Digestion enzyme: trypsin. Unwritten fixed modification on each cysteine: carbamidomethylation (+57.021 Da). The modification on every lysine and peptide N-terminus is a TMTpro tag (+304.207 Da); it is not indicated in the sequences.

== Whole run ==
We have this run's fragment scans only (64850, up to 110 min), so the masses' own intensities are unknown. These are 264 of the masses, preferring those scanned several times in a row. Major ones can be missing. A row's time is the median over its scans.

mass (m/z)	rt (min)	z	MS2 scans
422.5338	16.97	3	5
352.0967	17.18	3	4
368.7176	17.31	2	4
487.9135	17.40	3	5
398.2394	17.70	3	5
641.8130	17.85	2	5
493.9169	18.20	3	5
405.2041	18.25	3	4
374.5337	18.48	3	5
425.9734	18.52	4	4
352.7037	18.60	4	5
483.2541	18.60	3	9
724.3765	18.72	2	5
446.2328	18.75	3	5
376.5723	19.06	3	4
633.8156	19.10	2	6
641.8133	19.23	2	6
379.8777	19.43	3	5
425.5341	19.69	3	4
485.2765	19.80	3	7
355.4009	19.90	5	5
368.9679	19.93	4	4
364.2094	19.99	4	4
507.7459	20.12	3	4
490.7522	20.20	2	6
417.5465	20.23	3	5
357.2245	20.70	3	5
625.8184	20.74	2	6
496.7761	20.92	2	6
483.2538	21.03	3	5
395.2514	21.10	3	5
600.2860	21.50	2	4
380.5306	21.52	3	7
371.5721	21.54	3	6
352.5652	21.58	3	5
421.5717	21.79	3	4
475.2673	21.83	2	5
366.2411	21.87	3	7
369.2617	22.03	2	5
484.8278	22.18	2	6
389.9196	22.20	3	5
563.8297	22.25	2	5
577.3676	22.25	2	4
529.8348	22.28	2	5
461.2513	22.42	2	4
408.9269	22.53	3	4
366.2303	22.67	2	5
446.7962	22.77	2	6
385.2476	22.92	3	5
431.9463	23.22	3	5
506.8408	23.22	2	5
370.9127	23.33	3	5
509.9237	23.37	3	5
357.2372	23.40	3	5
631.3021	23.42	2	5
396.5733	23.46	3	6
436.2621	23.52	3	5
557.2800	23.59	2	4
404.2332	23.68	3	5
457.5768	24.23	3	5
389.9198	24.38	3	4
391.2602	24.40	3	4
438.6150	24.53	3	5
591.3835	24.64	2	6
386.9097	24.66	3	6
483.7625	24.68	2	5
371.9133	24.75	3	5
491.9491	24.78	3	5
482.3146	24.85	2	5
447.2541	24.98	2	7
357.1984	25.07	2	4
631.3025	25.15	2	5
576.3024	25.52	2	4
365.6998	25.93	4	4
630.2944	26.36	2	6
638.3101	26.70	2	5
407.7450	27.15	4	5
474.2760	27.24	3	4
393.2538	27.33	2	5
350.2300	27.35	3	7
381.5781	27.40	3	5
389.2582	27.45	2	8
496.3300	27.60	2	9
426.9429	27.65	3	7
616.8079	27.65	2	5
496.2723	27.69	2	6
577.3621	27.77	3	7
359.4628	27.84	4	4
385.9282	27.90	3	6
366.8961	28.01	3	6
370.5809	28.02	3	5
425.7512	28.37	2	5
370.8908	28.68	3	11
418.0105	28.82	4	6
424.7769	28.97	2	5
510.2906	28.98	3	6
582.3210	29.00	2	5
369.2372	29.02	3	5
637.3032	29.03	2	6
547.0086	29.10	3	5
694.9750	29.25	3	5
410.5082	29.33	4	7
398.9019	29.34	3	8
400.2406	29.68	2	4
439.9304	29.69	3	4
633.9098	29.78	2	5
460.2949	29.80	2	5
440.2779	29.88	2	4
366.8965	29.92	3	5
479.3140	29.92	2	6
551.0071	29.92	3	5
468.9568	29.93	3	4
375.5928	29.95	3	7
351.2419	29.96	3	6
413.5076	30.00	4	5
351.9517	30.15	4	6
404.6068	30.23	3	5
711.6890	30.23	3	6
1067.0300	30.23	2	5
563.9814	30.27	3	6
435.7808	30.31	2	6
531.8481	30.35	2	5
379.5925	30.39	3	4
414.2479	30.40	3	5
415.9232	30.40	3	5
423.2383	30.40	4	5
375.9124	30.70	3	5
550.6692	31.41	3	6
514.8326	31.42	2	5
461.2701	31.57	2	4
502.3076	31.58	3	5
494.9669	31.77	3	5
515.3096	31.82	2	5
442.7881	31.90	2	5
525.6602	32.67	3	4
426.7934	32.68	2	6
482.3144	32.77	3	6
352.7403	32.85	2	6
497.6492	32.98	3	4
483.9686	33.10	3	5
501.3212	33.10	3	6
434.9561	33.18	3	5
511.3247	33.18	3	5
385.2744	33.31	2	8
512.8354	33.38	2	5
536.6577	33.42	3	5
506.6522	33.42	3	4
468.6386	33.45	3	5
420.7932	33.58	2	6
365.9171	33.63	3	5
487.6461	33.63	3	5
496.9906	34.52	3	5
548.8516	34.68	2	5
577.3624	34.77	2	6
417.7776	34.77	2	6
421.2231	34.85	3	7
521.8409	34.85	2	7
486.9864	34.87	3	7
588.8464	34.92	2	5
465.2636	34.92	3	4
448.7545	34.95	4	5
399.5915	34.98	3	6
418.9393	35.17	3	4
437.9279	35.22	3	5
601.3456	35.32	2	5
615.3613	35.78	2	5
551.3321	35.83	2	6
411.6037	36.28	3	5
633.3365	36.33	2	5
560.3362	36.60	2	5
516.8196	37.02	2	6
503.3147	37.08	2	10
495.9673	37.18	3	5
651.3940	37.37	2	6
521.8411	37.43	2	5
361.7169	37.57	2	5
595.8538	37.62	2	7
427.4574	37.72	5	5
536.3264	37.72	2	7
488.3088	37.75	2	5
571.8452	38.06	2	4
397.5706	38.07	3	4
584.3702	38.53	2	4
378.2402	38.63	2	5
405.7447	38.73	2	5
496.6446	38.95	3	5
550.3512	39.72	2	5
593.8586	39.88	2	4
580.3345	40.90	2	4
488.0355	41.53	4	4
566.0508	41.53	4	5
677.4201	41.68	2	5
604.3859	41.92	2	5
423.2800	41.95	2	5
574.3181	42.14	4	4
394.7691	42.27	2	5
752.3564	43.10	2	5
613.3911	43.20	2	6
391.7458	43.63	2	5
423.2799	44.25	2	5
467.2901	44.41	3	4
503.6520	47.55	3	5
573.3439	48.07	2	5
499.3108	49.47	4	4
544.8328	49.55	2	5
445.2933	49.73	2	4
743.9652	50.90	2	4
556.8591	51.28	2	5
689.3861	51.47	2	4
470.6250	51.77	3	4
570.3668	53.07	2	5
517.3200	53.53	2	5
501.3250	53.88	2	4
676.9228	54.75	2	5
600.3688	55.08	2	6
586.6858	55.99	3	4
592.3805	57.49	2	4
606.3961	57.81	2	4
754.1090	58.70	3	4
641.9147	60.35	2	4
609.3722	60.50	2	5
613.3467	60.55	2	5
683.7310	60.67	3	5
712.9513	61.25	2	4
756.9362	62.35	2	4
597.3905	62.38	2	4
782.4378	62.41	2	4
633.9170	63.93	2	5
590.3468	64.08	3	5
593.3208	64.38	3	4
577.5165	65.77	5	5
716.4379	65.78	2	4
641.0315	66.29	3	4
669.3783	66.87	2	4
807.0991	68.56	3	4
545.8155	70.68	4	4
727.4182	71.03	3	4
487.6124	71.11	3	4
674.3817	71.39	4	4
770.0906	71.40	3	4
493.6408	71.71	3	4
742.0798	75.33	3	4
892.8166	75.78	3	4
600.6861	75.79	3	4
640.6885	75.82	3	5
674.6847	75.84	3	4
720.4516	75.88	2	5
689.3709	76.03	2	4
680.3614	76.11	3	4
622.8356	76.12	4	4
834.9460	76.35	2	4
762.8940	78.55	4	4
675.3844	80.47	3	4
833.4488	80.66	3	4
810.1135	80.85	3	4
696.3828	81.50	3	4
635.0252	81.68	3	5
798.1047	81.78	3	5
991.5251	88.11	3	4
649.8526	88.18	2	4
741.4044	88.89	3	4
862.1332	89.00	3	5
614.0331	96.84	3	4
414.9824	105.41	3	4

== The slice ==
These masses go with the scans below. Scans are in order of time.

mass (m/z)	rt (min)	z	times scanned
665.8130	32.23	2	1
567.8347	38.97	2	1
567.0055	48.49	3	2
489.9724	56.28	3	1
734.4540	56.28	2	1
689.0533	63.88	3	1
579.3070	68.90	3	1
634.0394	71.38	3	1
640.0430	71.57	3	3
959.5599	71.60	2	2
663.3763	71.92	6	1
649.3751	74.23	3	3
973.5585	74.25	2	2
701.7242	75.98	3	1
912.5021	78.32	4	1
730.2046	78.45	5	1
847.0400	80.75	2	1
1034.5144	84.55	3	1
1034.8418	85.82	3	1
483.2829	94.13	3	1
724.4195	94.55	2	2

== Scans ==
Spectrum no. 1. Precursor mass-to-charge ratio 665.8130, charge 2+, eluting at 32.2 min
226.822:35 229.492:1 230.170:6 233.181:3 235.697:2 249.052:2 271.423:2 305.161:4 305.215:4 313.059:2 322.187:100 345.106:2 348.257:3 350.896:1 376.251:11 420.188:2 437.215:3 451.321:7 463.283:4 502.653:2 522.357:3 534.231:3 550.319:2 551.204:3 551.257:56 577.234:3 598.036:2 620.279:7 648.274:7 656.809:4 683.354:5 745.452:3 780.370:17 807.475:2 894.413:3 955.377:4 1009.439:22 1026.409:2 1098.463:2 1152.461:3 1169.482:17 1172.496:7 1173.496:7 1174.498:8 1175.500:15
Call: ASSDN[+0.9840]NDFR
Confidence: 0.99
Other possibilities: none in contention
Labelled peaks:
ion	m/z
y2-NH3	305.161
intact tag	305.215
y2	322.187
DN[+0.9840]N internal	345.106
a1	348.257
b1	376.251
y3-NH3	420.188
y3	437.215
b2	463.283
y4-NH3	534.231
b3	550.319
y4	551.257
y5-H2O	648.274
prec-H2O²⁺	656.809
b5	780.370
b6	894.413
y8	955.377
b7	1009.439

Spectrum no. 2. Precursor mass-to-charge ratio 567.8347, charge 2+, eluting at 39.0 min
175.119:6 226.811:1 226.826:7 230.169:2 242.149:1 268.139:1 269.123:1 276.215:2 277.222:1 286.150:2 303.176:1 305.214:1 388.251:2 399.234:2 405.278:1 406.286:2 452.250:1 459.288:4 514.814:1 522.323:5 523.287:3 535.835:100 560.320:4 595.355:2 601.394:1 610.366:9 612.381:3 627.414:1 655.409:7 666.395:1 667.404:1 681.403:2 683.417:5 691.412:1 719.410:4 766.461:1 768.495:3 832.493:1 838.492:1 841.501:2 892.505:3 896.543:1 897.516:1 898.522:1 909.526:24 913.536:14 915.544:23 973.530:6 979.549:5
Call: M[+15.9949]APVIQR
Confidence: 0.90
Other possibilities: none in contention
Labelled peaks:
ion	m/z
y1	175.119
y2-NH3	286.150
y2	303.176
intact tag	305.214
y3-NH3	399.234
b1	452.250
b2-CH4SO	459.288
b2	523.287
prec-CH4SO²⁺	535.835
y5-NH3	595.355
y5	612.381
b4-CH4SO	655.409
y6-NH3	666.395
y6	683.417
a4	691.412
b4	719.410
b5-CH4SO	768.495
b5	832.493

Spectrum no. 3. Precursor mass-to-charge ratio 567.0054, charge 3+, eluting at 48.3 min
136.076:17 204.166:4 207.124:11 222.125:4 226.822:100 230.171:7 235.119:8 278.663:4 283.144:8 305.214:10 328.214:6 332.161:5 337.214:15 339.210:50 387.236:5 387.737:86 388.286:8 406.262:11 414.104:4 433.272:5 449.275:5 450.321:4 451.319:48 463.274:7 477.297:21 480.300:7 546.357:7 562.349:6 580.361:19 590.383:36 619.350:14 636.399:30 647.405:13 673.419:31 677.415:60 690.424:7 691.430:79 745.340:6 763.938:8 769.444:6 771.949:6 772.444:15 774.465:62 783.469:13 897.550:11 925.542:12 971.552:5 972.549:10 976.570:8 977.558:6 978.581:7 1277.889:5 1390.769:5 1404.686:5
Call: TALTPHPPQ[+0.9840]K
Confidence: 0.99
Other possibilities: none in contention
Labelled peaks:
ion	m/z
PH-CO internal	207.124
PH internal	235.119
intact tag	305.214
y3²⁺	339.210
y4²⁺	387.737
b1	406.262
y1	451.319
b6²⁺	463.274
b2	477.297
y2-H2O	562.349
y2	580.361
b3	590.383
b4-H2O	673.419
y3	677.415
b4	691.430
y4	774.465
a6	897.550
b6	925.542

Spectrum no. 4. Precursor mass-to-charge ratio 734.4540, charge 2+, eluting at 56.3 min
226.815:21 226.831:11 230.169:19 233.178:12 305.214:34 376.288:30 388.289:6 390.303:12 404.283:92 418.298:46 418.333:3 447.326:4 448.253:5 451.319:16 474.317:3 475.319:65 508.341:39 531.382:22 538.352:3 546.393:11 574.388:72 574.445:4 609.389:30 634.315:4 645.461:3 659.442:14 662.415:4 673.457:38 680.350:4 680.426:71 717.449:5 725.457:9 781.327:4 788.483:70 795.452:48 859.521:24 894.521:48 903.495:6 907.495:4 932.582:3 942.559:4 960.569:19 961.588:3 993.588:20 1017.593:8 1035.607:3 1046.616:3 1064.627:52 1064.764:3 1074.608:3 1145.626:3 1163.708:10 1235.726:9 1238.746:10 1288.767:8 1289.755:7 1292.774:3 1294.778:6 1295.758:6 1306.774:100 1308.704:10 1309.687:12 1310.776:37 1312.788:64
Call: VAVVDATGK
Confidence: 0.99
Other possibilities: none in contention
Labelled peaks:
ion	m/z
intact tag	305.214
a1	376.288
b1	404.283
a2	447.326
y1	451.319
b2	475.319
y2	508.341
a3	546.393
b3	574.388
y3	609.389
a4	645.461
y4-H2O	662.415
b4	673.457
y4	680.426
b5	788.483
y5	795.452
b6	859.521
y6	894.521
b7-H2O	942.559
b7	960.569
y7	993.588
b8	1017.593
y8-H2O	1046.616
y8	1064.627

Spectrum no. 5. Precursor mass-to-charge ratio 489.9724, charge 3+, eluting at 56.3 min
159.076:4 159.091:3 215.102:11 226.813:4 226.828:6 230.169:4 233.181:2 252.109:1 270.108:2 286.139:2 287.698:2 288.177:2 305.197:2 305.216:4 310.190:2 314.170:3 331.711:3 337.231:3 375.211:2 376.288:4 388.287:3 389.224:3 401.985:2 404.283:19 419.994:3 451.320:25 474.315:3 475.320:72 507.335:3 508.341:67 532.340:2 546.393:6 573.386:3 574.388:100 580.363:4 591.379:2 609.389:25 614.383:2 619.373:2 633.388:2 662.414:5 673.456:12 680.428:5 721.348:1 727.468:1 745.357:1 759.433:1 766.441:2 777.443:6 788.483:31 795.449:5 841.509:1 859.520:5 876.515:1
Same neutral mass as scan 4, at another charge and at about the same time. Shared peaks include scan 4's b4, b5, b6, y1, y2, y3, y4 and y5.
Call: VAVVDATGK
Confidence: 0.99
Other possibilities: none in contention
Labelled peaks:
ion	m/z
TG internal	159.076
VD internal	215.102
VDA internal	286.139
y3²⁺	305.197
intact tag	305.216
VVD internal	314.170
y4-H2O²⁺	331.711
a1	376.288
y5-H2O²⁺	389.224
b1	404.283
y1	451.320
b2	475.320
y2	508.341
a3	546.393
b3	574.388
y3-H2O	591.379
y3	609.389
y4-H2O	662.414
b4	673.456
y4	680.428
y5-H2O	777.443
b5	788.483
y5	795.449
b6-H2O	841.509
b6	859.520
y6-H2O	876.515

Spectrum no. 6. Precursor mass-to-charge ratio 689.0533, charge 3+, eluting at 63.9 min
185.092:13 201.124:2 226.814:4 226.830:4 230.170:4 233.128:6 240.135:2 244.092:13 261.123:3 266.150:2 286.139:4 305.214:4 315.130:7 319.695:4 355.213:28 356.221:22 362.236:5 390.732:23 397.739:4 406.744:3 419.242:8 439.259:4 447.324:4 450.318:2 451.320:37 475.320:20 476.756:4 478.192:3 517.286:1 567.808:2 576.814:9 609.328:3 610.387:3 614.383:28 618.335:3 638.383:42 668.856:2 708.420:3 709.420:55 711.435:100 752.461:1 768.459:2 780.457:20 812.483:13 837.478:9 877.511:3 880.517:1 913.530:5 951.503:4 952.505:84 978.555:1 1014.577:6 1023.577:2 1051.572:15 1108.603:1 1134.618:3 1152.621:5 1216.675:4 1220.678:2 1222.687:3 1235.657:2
Call: GIYAAGDVTTTPYK
Confidence: 0.99
Other possibilities: none in contention
Labelled peaks:
ion	m/z
VT internal	201.124
PY-CO internal	233.128
AGD internal	244.092
PY internal	261.123
intact tag	305.214
AAGD internal	315.130
y3²⁺	356.221
b1	362.236
y4-H2O²⁺	397.739
y4²⁺	406.744
a2	447.324
y1	451.320
b2	475.320
a3	610.387
y2	614.383
b3	638.383
b4	709.420
y3	711.435
a5	752.461
b5	780.457
y4	812.483
b6	837.478
y5	913.530
b7	952.505
y6	1014.577
a8	1023.577
b8	1051.572
b9-H2O	1134.618
b9	1152.621
b10-H2O	1235.657

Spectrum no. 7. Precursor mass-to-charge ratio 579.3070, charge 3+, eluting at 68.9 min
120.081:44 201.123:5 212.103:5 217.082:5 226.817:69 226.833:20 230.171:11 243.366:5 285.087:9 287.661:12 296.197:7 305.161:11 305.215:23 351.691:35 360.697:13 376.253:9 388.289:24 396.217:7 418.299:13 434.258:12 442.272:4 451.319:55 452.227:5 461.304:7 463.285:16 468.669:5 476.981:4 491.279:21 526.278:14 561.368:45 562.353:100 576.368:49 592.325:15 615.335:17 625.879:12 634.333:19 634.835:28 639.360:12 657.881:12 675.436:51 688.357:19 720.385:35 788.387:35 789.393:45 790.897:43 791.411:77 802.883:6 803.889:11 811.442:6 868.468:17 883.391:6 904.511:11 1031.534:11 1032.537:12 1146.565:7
Call: ERDYGATLGFFR
Confidence: 0.98
Other possibilities: none in contention
Labelled peaks:
ion	m/z
imm(F)	120.081
y2-NH3	305.161
intact tag	305.215
b1	434.258
y3-NH3	452.227
y4	526.278
b9²⁺	634.333
b9²⁺+i	634.835
y5	639.360
b3-NH3	688.357
y7	811.442
y8	868.468
y9	1031.534
y9+i	1032.537
y10	1146.565

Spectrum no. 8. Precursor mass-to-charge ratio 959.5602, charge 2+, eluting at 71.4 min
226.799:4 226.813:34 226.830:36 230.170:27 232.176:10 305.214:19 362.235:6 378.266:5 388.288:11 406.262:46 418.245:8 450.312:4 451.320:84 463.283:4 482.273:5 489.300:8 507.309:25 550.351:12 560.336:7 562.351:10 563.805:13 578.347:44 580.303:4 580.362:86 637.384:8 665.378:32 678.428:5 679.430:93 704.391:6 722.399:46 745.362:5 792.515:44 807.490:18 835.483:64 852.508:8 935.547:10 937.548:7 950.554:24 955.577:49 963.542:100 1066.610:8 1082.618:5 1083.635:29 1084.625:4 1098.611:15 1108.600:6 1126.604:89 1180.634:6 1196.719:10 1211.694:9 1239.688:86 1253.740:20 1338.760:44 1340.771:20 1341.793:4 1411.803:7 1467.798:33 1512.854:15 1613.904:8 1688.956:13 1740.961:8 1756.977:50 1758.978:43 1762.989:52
Call: TTASGLQYIVEK
Confidence: 0.99
Other possibilities: none in contention
Labelled peaks:
ion	m/z
intact tag	305.214
a1	378.266
b1	406.262
y1	451.320
b2-H2O	489.300
b2	507.309
a3	550.351
b3-H2O	560.336
y2-H2O	562.351
b3	578.347
y2	580.362
a4	637.384
b4	665.378
y3	679.430
b5-H2O	704.391
b5	722.399
y4	792.515
a6	807.490
b6	835.483
a7	935.547
prec-H2O²⁺	950.554
y5	955.577
b7	963.542
y6-NH3	1066.610
y6	1083.635
a8	1098.611
b8-H2O	1108.600
b8	1126.604
y7	1196.719
a9	1211.694
b9	1239.688
y8	1253.740
b10	1338.760
y9	1340.771
y10	1411.803
b11	1467.798
y11	1512.854

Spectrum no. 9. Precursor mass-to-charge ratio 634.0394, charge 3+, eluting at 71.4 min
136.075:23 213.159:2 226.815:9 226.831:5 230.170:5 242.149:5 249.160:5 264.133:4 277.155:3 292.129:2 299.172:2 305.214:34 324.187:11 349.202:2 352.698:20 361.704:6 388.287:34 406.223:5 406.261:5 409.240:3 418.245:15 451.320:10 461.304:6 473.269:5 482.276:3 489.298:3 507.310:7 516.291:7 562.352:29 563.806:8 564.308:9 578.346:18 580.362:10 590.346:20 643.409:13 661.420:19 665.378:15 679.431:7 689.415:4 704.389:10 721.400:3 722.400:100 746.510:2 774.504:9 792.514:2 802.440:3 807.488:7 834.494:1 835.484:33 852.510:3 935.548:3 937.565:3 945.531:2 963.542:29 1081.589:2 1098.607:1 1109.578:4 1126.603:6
Call: unknown

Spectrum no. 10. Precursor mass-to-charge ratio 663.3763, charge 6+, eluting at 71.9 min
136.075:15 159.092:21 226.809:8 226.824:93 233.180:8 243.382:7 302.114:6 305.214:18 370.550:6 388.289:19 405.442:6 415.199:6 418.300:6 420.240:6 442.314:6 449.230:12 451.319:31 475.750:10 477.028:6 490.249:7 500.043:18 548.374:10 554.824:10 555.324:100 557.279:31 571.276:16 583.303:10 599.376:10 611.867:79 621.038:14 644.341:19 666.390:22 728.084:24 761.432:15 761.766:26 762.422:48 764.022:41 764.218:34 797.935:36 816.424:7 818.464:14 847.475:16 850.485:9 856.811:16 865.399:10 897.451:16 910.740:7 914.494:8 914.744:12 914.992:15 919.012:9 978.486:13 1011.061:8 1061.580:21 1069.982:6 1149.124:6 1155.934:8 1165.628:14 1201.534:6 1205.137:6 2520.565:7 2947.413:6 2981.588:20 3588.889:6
Call: unidentified

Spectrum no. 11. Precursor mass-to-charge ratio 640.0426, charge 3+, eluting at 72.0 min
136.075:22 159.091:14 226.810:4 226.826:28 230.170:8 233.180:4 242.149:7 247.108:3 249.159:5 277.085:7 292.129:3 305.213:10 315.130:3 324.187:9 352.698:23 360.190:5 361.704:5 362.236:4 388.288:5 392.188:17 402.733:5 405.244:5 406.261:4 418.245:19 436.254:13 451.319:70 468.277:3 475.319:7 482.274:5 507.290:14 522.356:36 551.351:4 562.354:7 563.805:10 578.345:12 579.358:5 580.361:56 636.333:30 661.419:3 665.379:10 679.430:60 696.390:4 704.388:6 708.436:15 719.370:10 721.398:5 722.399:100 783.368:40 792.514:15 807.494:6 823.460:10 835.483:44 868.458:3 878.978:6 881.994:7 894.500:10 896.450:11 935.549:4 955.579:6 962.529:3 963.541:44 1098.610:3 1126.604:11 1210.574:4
The same neutral mass as scan 8, in a different charge state. Shared peaks include scan 8's b6, b7, b8, y1, y2, y3, y4 and y5.
Call: TTASGLQYIVEK
Confidence: 0.99
Other possibilities: none in contention
Labelled peaks:
ion	m/z
imm(Y)	136.075
LQ internal	242.149
QY internal	292.129
intact tag	305.213
b1	406.261
y1	451.319
y2-H2O	562.354
b3	578.345
y2	580.361
y3-H2O	661.419
b4	665.379
y3	679.430
b5-H2O	704.388
b5	722.399
y4	792.514
b6	835.483
a7	935.549
y5	955.579
b7	963.541
a8	1098.610
b8	1126.604

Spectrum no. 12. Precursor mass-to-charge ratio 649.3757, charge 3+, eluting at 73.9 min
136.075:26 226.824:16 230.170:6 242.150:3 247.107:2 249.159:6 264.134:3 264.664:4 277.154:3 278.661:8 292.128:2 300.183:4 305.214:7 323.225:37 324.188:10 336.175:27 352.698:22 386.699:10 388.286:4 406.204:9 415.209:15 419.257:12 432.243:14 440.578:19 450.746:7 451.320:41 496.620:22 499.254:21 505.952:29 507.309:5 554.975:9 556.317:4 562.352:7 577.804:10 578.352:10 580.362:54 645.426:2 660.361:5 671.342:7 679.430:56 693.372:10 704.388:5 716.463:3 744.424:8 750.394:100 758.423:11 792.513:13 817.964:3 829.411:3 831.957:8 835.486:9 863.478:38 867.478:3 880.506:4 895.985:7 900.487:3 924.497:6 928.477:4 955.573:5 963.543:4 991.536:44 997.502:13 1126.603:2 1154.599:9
Compared with scan 11, the neutral mass is about 28.00 Da heavier. Recurring here: scan 11's b3, y1, y2, y3, y4 and y5. Moved by the same mass: scan 11's b4 to 693.372, b5 to 750.394, b6 to 863.478, b7 to 991.536, b8 to 1154.599.
Call: TTAS[+27.9949]GLQYIVEK
Confidence: 0.90
Other possibilities: none in contention
Labelled peaks:
ion	m/z
imm(Y)	136.075
LQ internal	242.150
YI-CO internal	249.159
QY-CO internal	264.134
YI internal	277.154
QY internal	292.128
intact tag	305.214
y1	451.320
b2	507.309
y2-H2O	562.352
b3	578.352
y2	580.362
y3	679.430
b4	693.372
b5	750.394
y4	792.513
a6	835.486
b6	863.478
y5	955.573
a7	963.543
b7	991.536
a8	1126.603
b8	1154.599

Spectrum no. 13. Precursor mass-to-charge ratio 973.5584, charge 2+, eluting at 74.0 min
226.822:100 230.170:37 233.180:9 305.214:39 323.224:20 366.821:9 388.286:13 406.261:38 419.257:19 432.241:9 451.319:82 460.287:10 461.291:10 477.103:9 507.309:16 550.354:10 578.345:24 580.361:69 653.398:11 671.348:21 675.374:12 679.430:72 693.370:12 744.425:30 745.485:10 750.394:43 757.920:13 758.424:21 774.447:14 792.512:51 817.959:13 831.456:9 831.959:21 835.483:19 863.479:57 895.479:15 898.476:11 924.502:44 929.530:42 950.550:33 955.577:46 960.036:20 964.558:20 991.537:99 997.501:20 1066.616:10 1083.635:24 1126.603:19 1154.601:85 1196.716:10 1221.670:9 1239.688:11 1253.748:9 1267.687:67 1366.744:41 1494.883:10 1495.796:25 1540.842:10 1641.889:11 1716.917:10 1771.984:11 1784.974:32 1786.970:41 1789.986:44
Same neutral mass as scan 12, at another charge and at about the same time. The peaks in common include that scan's b6, b7, b8, y1, y2, y3, y4 and y5.
Call: TTAS[+27.9949]GLQYIVEK
Confidence: 0.90
Other possibilities: none in contention
Labelled peaks:
ion	m/z
intact tag	305.214
b1	406.261
y1	451.319
b2	507.309
a3	550.354
b3	578.345
y2	580.361
y3	679.430
b4	693.370
b5	750.394
y4	792.512
a6	835.483
b6	863.479
y5	955.577
prec-H2O²⁺	964.558
b7	991.537
y6-NH3	1066.616
y6	1083.635
a8	1126.603
b8	1154.601
y7	1196.716
a9	1239.688
y8	1253.748
b9	1267.687
b10	1366.744
b11	1495.796
y11	1540.842

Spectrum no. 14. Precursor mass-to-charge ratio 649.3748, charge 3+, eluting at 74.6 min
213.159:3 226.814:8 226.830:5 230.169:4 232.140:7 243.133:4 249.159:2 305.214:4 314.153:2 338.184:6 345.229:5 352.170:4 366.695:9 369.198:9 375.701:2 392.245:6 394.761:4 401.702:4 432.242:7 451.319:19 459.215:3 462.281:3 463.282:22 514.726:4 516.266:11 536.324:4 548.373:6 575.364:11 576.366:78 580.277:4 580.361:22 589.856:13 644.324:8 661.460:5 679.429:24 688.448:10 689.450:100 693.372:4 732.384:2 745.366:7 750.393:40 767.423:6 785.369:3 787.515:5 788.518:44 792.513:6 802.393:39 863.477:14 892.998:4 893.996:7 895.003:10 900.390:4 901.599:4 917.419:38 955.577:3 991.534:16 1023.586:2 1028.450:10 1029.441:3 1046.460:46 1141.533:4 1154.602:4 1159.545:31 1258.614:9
Call: TTAS[+27.9949]GLQYIVEK
Confidence: 0.35
Other possibilities: TT[+27.9949]ASGLQYIVEK - 0.25; T[+27.9949]TASGLQYIVEK - 0.25
Localization is not certain.
Labelled peaks, taking the likeliest candidate:
ion	m/z
intact tag	305.214
y1	451.319
y2	580.361
y7-H2O²⁺	589.856
y3	679.429
b4	693.372
b5-H2O	732.384
b5	750.393
y4	792.513
b6	863.477
y5	955.577
b7	991.534
b8	1154.602

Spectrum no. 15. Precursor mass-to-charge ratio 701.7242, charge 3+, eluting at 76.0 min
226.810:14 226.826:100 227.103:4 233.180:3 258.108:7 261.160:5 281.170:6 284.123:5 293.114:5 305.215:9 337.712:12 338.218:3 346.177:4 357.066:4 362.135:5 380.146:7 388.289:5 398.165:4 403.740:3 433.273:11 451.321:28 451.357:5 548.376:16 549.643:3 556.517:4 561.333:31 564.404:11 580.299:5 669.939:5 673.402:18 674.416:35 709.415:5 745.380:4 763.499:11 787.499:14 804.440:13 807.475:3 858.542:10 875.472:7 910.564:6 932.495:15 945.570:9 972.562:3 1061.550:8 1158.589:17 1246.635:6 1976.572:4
Call: QQLIASPEGAMGSLQLR
Confidence: 0.99
Other possibilities: none in contention
Labelled peaks:
ion	m/z
EGA internal	258.108
PEG internal	284.123
intact tag	305.215
b1	433.273
b2	561.333
y6	673.402
b3	674.416
b4	787.499
y7	804.440
b5	858.542
y8	875.472
y9	932.495
b6	945.570
y10	1061.550
y11	1158.589

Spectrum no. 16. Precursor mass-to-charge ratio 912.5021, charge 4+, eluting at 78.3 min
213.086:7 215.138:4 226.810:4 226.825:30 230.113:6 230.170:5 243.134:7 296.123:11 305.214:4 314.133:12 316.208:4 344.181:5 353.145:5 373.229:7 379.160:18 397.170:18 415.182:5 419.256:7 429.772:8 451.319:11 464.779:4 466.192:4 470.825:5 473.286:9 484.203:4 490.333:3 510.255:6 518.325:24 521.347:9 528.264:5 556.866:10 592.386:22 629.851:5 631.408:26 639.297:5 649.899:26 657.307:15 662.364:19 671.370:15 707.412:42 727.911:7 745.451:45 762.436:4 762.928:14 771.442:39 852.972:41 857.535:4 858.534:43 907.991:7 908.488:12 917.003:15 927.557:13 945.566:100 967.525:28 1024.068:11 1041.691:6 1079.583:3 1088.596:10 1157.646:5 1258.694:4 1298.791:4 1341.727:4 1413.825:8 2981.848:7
Call: NVLNLSPDTTIEITQYQNDAATGKK
Confidence: 0.90
Other possibilities: none in contention
Labelled peaks:
ion	m/z
PD internal	213.086
TI internal	215.138
TQ internal	230.113
IE internal	243.134
PDT-H2O internal	296.123
intact tag	305.214
PDT internal	314.133
TIE internal	344.181
PDTT internal	415.182
b1	419.256
y1	451.319
y3²⁺	470.825
a2	490.333
b2	518.325
y4²⁺	521.347
PDTTI internal	528.264
y5²⁺	556.866
y6²⁺	592.386
b3	631.408
y7²⁺	649.899
PDTTIE internal	657.307
b4	745.451
y9-NH3²⁺	762.436
b5	858.534
b6-H2O	927.557
b6	945.566
y4	1041.691
y14-NH3²⁺	1079.583
b8	1157.646
b9	1258.694
y7	1298.791
b10-H2O	1341.727

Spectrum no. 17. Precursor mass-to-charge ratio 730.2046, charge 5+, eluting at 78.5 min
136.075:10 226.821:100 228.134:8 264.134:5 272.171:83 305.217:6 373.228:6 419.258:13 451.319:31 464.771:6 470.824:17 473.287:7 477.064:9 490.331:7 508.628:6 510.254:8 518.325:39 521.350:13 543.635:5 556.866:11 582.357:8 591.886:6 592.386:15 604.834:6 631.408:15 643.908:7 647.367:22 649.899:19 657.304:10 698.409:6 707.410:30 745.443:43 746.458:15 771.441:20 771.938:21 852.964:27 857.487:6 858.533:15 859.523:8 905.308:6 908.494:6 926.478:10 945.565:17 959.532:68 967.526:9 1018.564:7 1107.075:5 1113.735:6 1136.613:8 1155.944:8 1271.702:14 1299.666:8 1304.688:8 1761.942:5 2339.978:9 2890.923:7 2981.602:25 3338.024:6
The same neutral mass as scan 16, in a different charge state and at about the same time. Recurring here: scan 16's b5, b6, y1, y3²⁺, y4²⁺, y5²⁺, y6²⁺ and y7²⁺.
Call: NVLNLSPDTTIEITQYQNDAATGKK
Confidence: 0.99
Other possibilities: none in contention
Labelled peaks:
ion	m/z
imm(Y)	136.075
b1	419.258
y1	451.319
y3²⁺	470.824
a2	490.331
b2	518.325
y4²⁺	521.350
y5²⁺	556.866
y6²⁺	592.386
b3	631.408
y7²⁺	649.899
PDTTIE internal	657.304
y8-NH3²⁺	698.409
b5	858.533
b6	945.565

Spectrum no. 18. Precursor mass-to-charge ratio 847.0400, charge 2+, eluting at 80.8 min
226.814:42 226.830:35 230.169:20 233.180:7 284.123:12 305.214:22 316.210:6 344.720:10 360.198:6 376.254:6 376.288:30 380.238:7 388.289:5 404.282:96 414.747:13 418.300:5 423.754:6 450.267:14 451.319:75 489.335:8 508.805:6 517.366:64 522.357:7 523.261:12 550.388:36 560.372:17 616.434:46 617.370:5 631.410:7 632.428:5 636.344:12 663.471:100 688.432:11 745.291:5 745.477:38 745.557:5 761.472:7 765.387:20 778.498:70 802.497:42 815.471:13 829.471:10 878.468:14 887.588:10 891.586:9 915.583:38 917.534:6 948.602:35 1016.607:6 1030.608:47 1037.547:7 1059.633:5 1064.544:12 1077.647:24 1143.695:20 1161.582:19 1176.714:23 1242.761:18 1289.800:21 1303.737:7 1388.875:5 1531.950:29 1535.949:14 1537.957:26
Call: VIVEGIN[+0.9840]LVK
Confidence: 0.99
Other possibilities: none in contention
Labelled peaks:
ion	m/z
intact tag	305.214
a1	376.288
b1	404.282
y1	451.319
b2	517.366
y2	550.388
b3	616.434
y3	663.471
b4	745.477
y4-NH3	761.472
y4	778.498
b5	802.497
a6	887.588
y5	891.586
b6	915.583
y6	948.602
b7	1030.608
y7-H2O	1059.633
y7	1077.647
b8	1143.695
y8	1176.714
b9	1242.761
y9	1289.800

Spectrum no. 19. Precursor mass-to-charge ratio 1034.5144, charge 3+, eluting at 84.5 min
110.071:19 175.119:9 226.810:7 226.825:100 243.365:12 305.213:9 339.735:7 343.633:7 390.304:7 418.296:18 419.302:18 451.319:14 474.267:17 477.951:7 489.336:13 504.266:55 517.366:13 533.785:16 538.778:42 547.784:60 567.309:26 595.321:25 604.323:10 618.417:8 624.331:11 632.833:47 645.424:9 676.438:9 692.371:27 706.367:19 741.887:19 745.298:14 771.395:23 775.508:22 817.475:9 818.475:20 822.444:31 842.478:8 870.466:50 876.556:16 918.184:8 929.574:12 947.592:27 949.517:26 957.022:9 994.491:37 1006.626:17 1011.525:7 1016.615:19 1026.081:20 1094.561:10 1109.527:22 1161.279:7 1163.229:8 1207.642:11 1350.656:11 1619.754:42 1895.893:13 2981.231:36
Call: FDGFVHSIGFAPGDQLDGDYVNAVTR
Confidence: 0.99
Other possibilities: none in contention
Labelled peaks:
ion	m/z
imm(H)	110.071
y1	175.119
intact tag	305.213
b6²⁺	504.266
b7-H2O²⁺	538.778
b7²⁺	547.784
b2	567.309
b8-H2O²⁺	595.321
b8²⁺	604.323
b3	624.331
b9²⁺	632.833
b10²⁺	706.367
b11²⁺	741.887
b4	771.395
y7	822.444
b5	870.466
y9	994.491
b7	1094.561
y10	1109.527
b8	1207.642
y12	1350.656
y15	1619.754

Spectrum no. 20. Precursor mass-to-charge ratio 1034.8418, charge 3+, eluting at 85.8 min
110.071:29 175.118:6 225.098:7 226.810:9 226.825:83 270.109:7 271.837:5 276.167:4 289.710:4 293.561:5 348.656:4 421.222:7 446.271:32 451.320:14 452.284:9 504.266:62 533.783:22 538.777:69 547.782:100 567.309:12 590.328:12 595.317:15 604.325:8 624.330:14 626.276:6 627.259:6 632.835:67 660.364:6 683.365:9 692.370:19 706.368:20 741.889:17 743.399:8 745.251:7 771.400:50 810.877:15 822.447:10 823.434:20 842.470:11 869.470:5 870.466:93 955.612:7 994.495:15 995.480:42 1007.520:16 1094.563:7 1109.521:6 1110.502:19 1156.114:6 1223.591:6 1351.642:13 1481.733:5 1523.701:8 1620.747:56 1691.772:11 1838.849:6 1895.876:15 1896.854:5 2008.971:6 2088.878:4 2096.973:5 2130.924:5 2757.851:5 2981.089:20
Relative to scan 19, this peptide measures about 0.98 Da heavier. Shared peaks include that scan's b6²⁺, b7, b7²⁺, b8²⁺, b9²⁺, b10²⁺, b11²⁺ and y1. Shifted by that mass: scan 19's y7 to 823.434, y9 to 995.480, y10 to 1110.502, y12 to 1351.642, y15 to 1620.747.
Call: FDGFVHSIGFAPGDQLDGDYVN[+0.9840]AVTR
Confidence: 0.98
Other possibilities: none in contention
Labelled peaks:
ion	m/z
imm(H)	110.071
y1	175.118
HS internal	225.098
PGD internal	270.109
y2	276.167
y4	446.271
b1	452.284
b6²⁺	504.266
b7-H2O²⁺	538.777
b7²⁺	547.782
b2	567.309
b8-H2O²⁺	595.317
b8²⁺	604.325
b3	624.330
PGDQLD internal	626.276
b9²⁺	632.835
y6	660.364
b10²⁺	706.368
b11²⁺	741.889
a4	743.399
b4	771.400
y15²⁺	810.877
y7	823.434
a5	842.470
b5	870.466
y9	995.480
b6	1007.520
b7	1094.563
y10	1110.502
y11	1223.591
y12	1351.642
y14	1523.701
y15	1620.747
y16	1691.772
y17	1838.849
y18	1895.876
y19	2008.971

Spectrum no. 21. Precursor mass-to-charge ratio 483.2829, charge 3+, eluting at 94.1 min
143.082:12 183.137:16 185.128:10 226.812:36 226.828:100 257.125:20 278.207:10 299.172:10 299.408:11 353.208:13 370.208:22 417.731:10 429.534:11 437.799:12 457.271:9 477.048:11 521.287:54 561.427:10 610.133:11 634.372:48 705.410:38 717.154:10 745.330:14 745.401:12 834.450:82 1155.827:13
Call: SELAELAANIL
Confidence: 0.90
Other possibilities: none in contention
Labelled peaks:
ion	m/z
AAN internal	257.125
ANI internal	299.172
LAAN internal	370.208
b2	521.287
b3	634.372
b4	705.410
b5	834.450

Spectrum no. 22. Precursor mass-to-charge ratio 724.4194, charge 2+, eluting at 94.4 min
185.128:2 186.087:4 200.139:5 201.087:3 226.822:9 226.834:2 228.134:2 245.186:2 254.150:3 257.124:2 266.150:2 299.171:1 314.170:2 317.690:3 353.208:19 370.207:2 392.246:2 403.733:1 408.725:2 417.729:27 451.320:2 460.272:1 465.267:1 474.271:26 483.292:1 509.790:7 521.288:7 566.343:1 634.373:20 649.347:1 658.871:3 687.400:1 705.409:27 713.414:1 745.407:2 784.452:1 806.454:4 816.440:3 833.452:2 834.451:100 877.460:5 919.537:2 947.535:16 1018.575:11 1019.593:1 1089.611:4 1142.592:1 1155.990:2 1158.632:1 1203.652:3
The same neutral mass as scan 21, in a different charge state and at about the same time. Shared peaks include scan 21's b2, b3, b4 and b5.
Call: SELAELAANIL
Confidence: 0.99
Other possibilities: none in contention
Labelled peaks:
ion	m/z
LA internal	185.128
AN internal	186.087
NI-CO internal	200.139
AE internal	201.087
NI internal	228.134
y2	245.186
AAN internal	257.124
ANI internal	299.171
ELA internal	314.170
LAAN internal	370.207
b1	392.246
b2	521.288
b3	634.373
b4-H2O	687.400
b4	705.409
a5	806.454
b5-H2O	816.440
b5	834.451
a6	919.537
b6	947.535
b7	1018.575
b8	1089.611
b9	1203.652

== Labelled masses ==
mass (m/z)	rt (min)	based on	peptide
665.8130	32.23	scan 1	ASSDN[+0.9840]NDFR
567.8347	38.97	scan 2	M[+15.9949]APVIQR
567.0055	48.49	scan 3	TALTPHPPQ[+0.9840]K
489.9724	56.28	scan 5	VAVVDATGK
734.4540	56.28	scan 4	VAVVDATGK
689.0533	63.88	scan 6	GIYAAGDVTTTPYK
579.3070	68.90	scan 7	ERDYGATLGFFR
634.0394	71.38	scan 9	unlabelled
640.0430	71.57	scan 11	TTASGLQYIVEK
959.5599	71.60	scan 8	TTASGLQYIVEK
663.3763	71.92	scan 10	unlabelled
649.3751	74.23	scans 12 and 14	TTAS[+27.9949]GLQYIVEK
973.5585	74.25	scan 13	TTAS[+27.9949]GLQYIVEK
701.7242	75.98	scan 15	QQLIASPEGAMGSLQLR
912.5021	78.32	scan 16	NVLNLSPDTTIEITQYQNDAATGKK
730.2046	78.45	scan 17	NVLNLSPDTTIEITQYQNDAATGKK
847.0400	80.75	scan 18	VIVEGIN[+0.9840]LVK
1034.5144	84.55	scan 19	FDGFVHSIGFAPGDQLDGDYVNAVTR
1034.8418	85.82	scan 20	FDGFVHSIGFAPGDQLDGDYVN[+0.9840]AVTR
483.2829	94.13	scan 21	SELAELAANIL
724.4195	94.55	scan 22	SELAELAANIL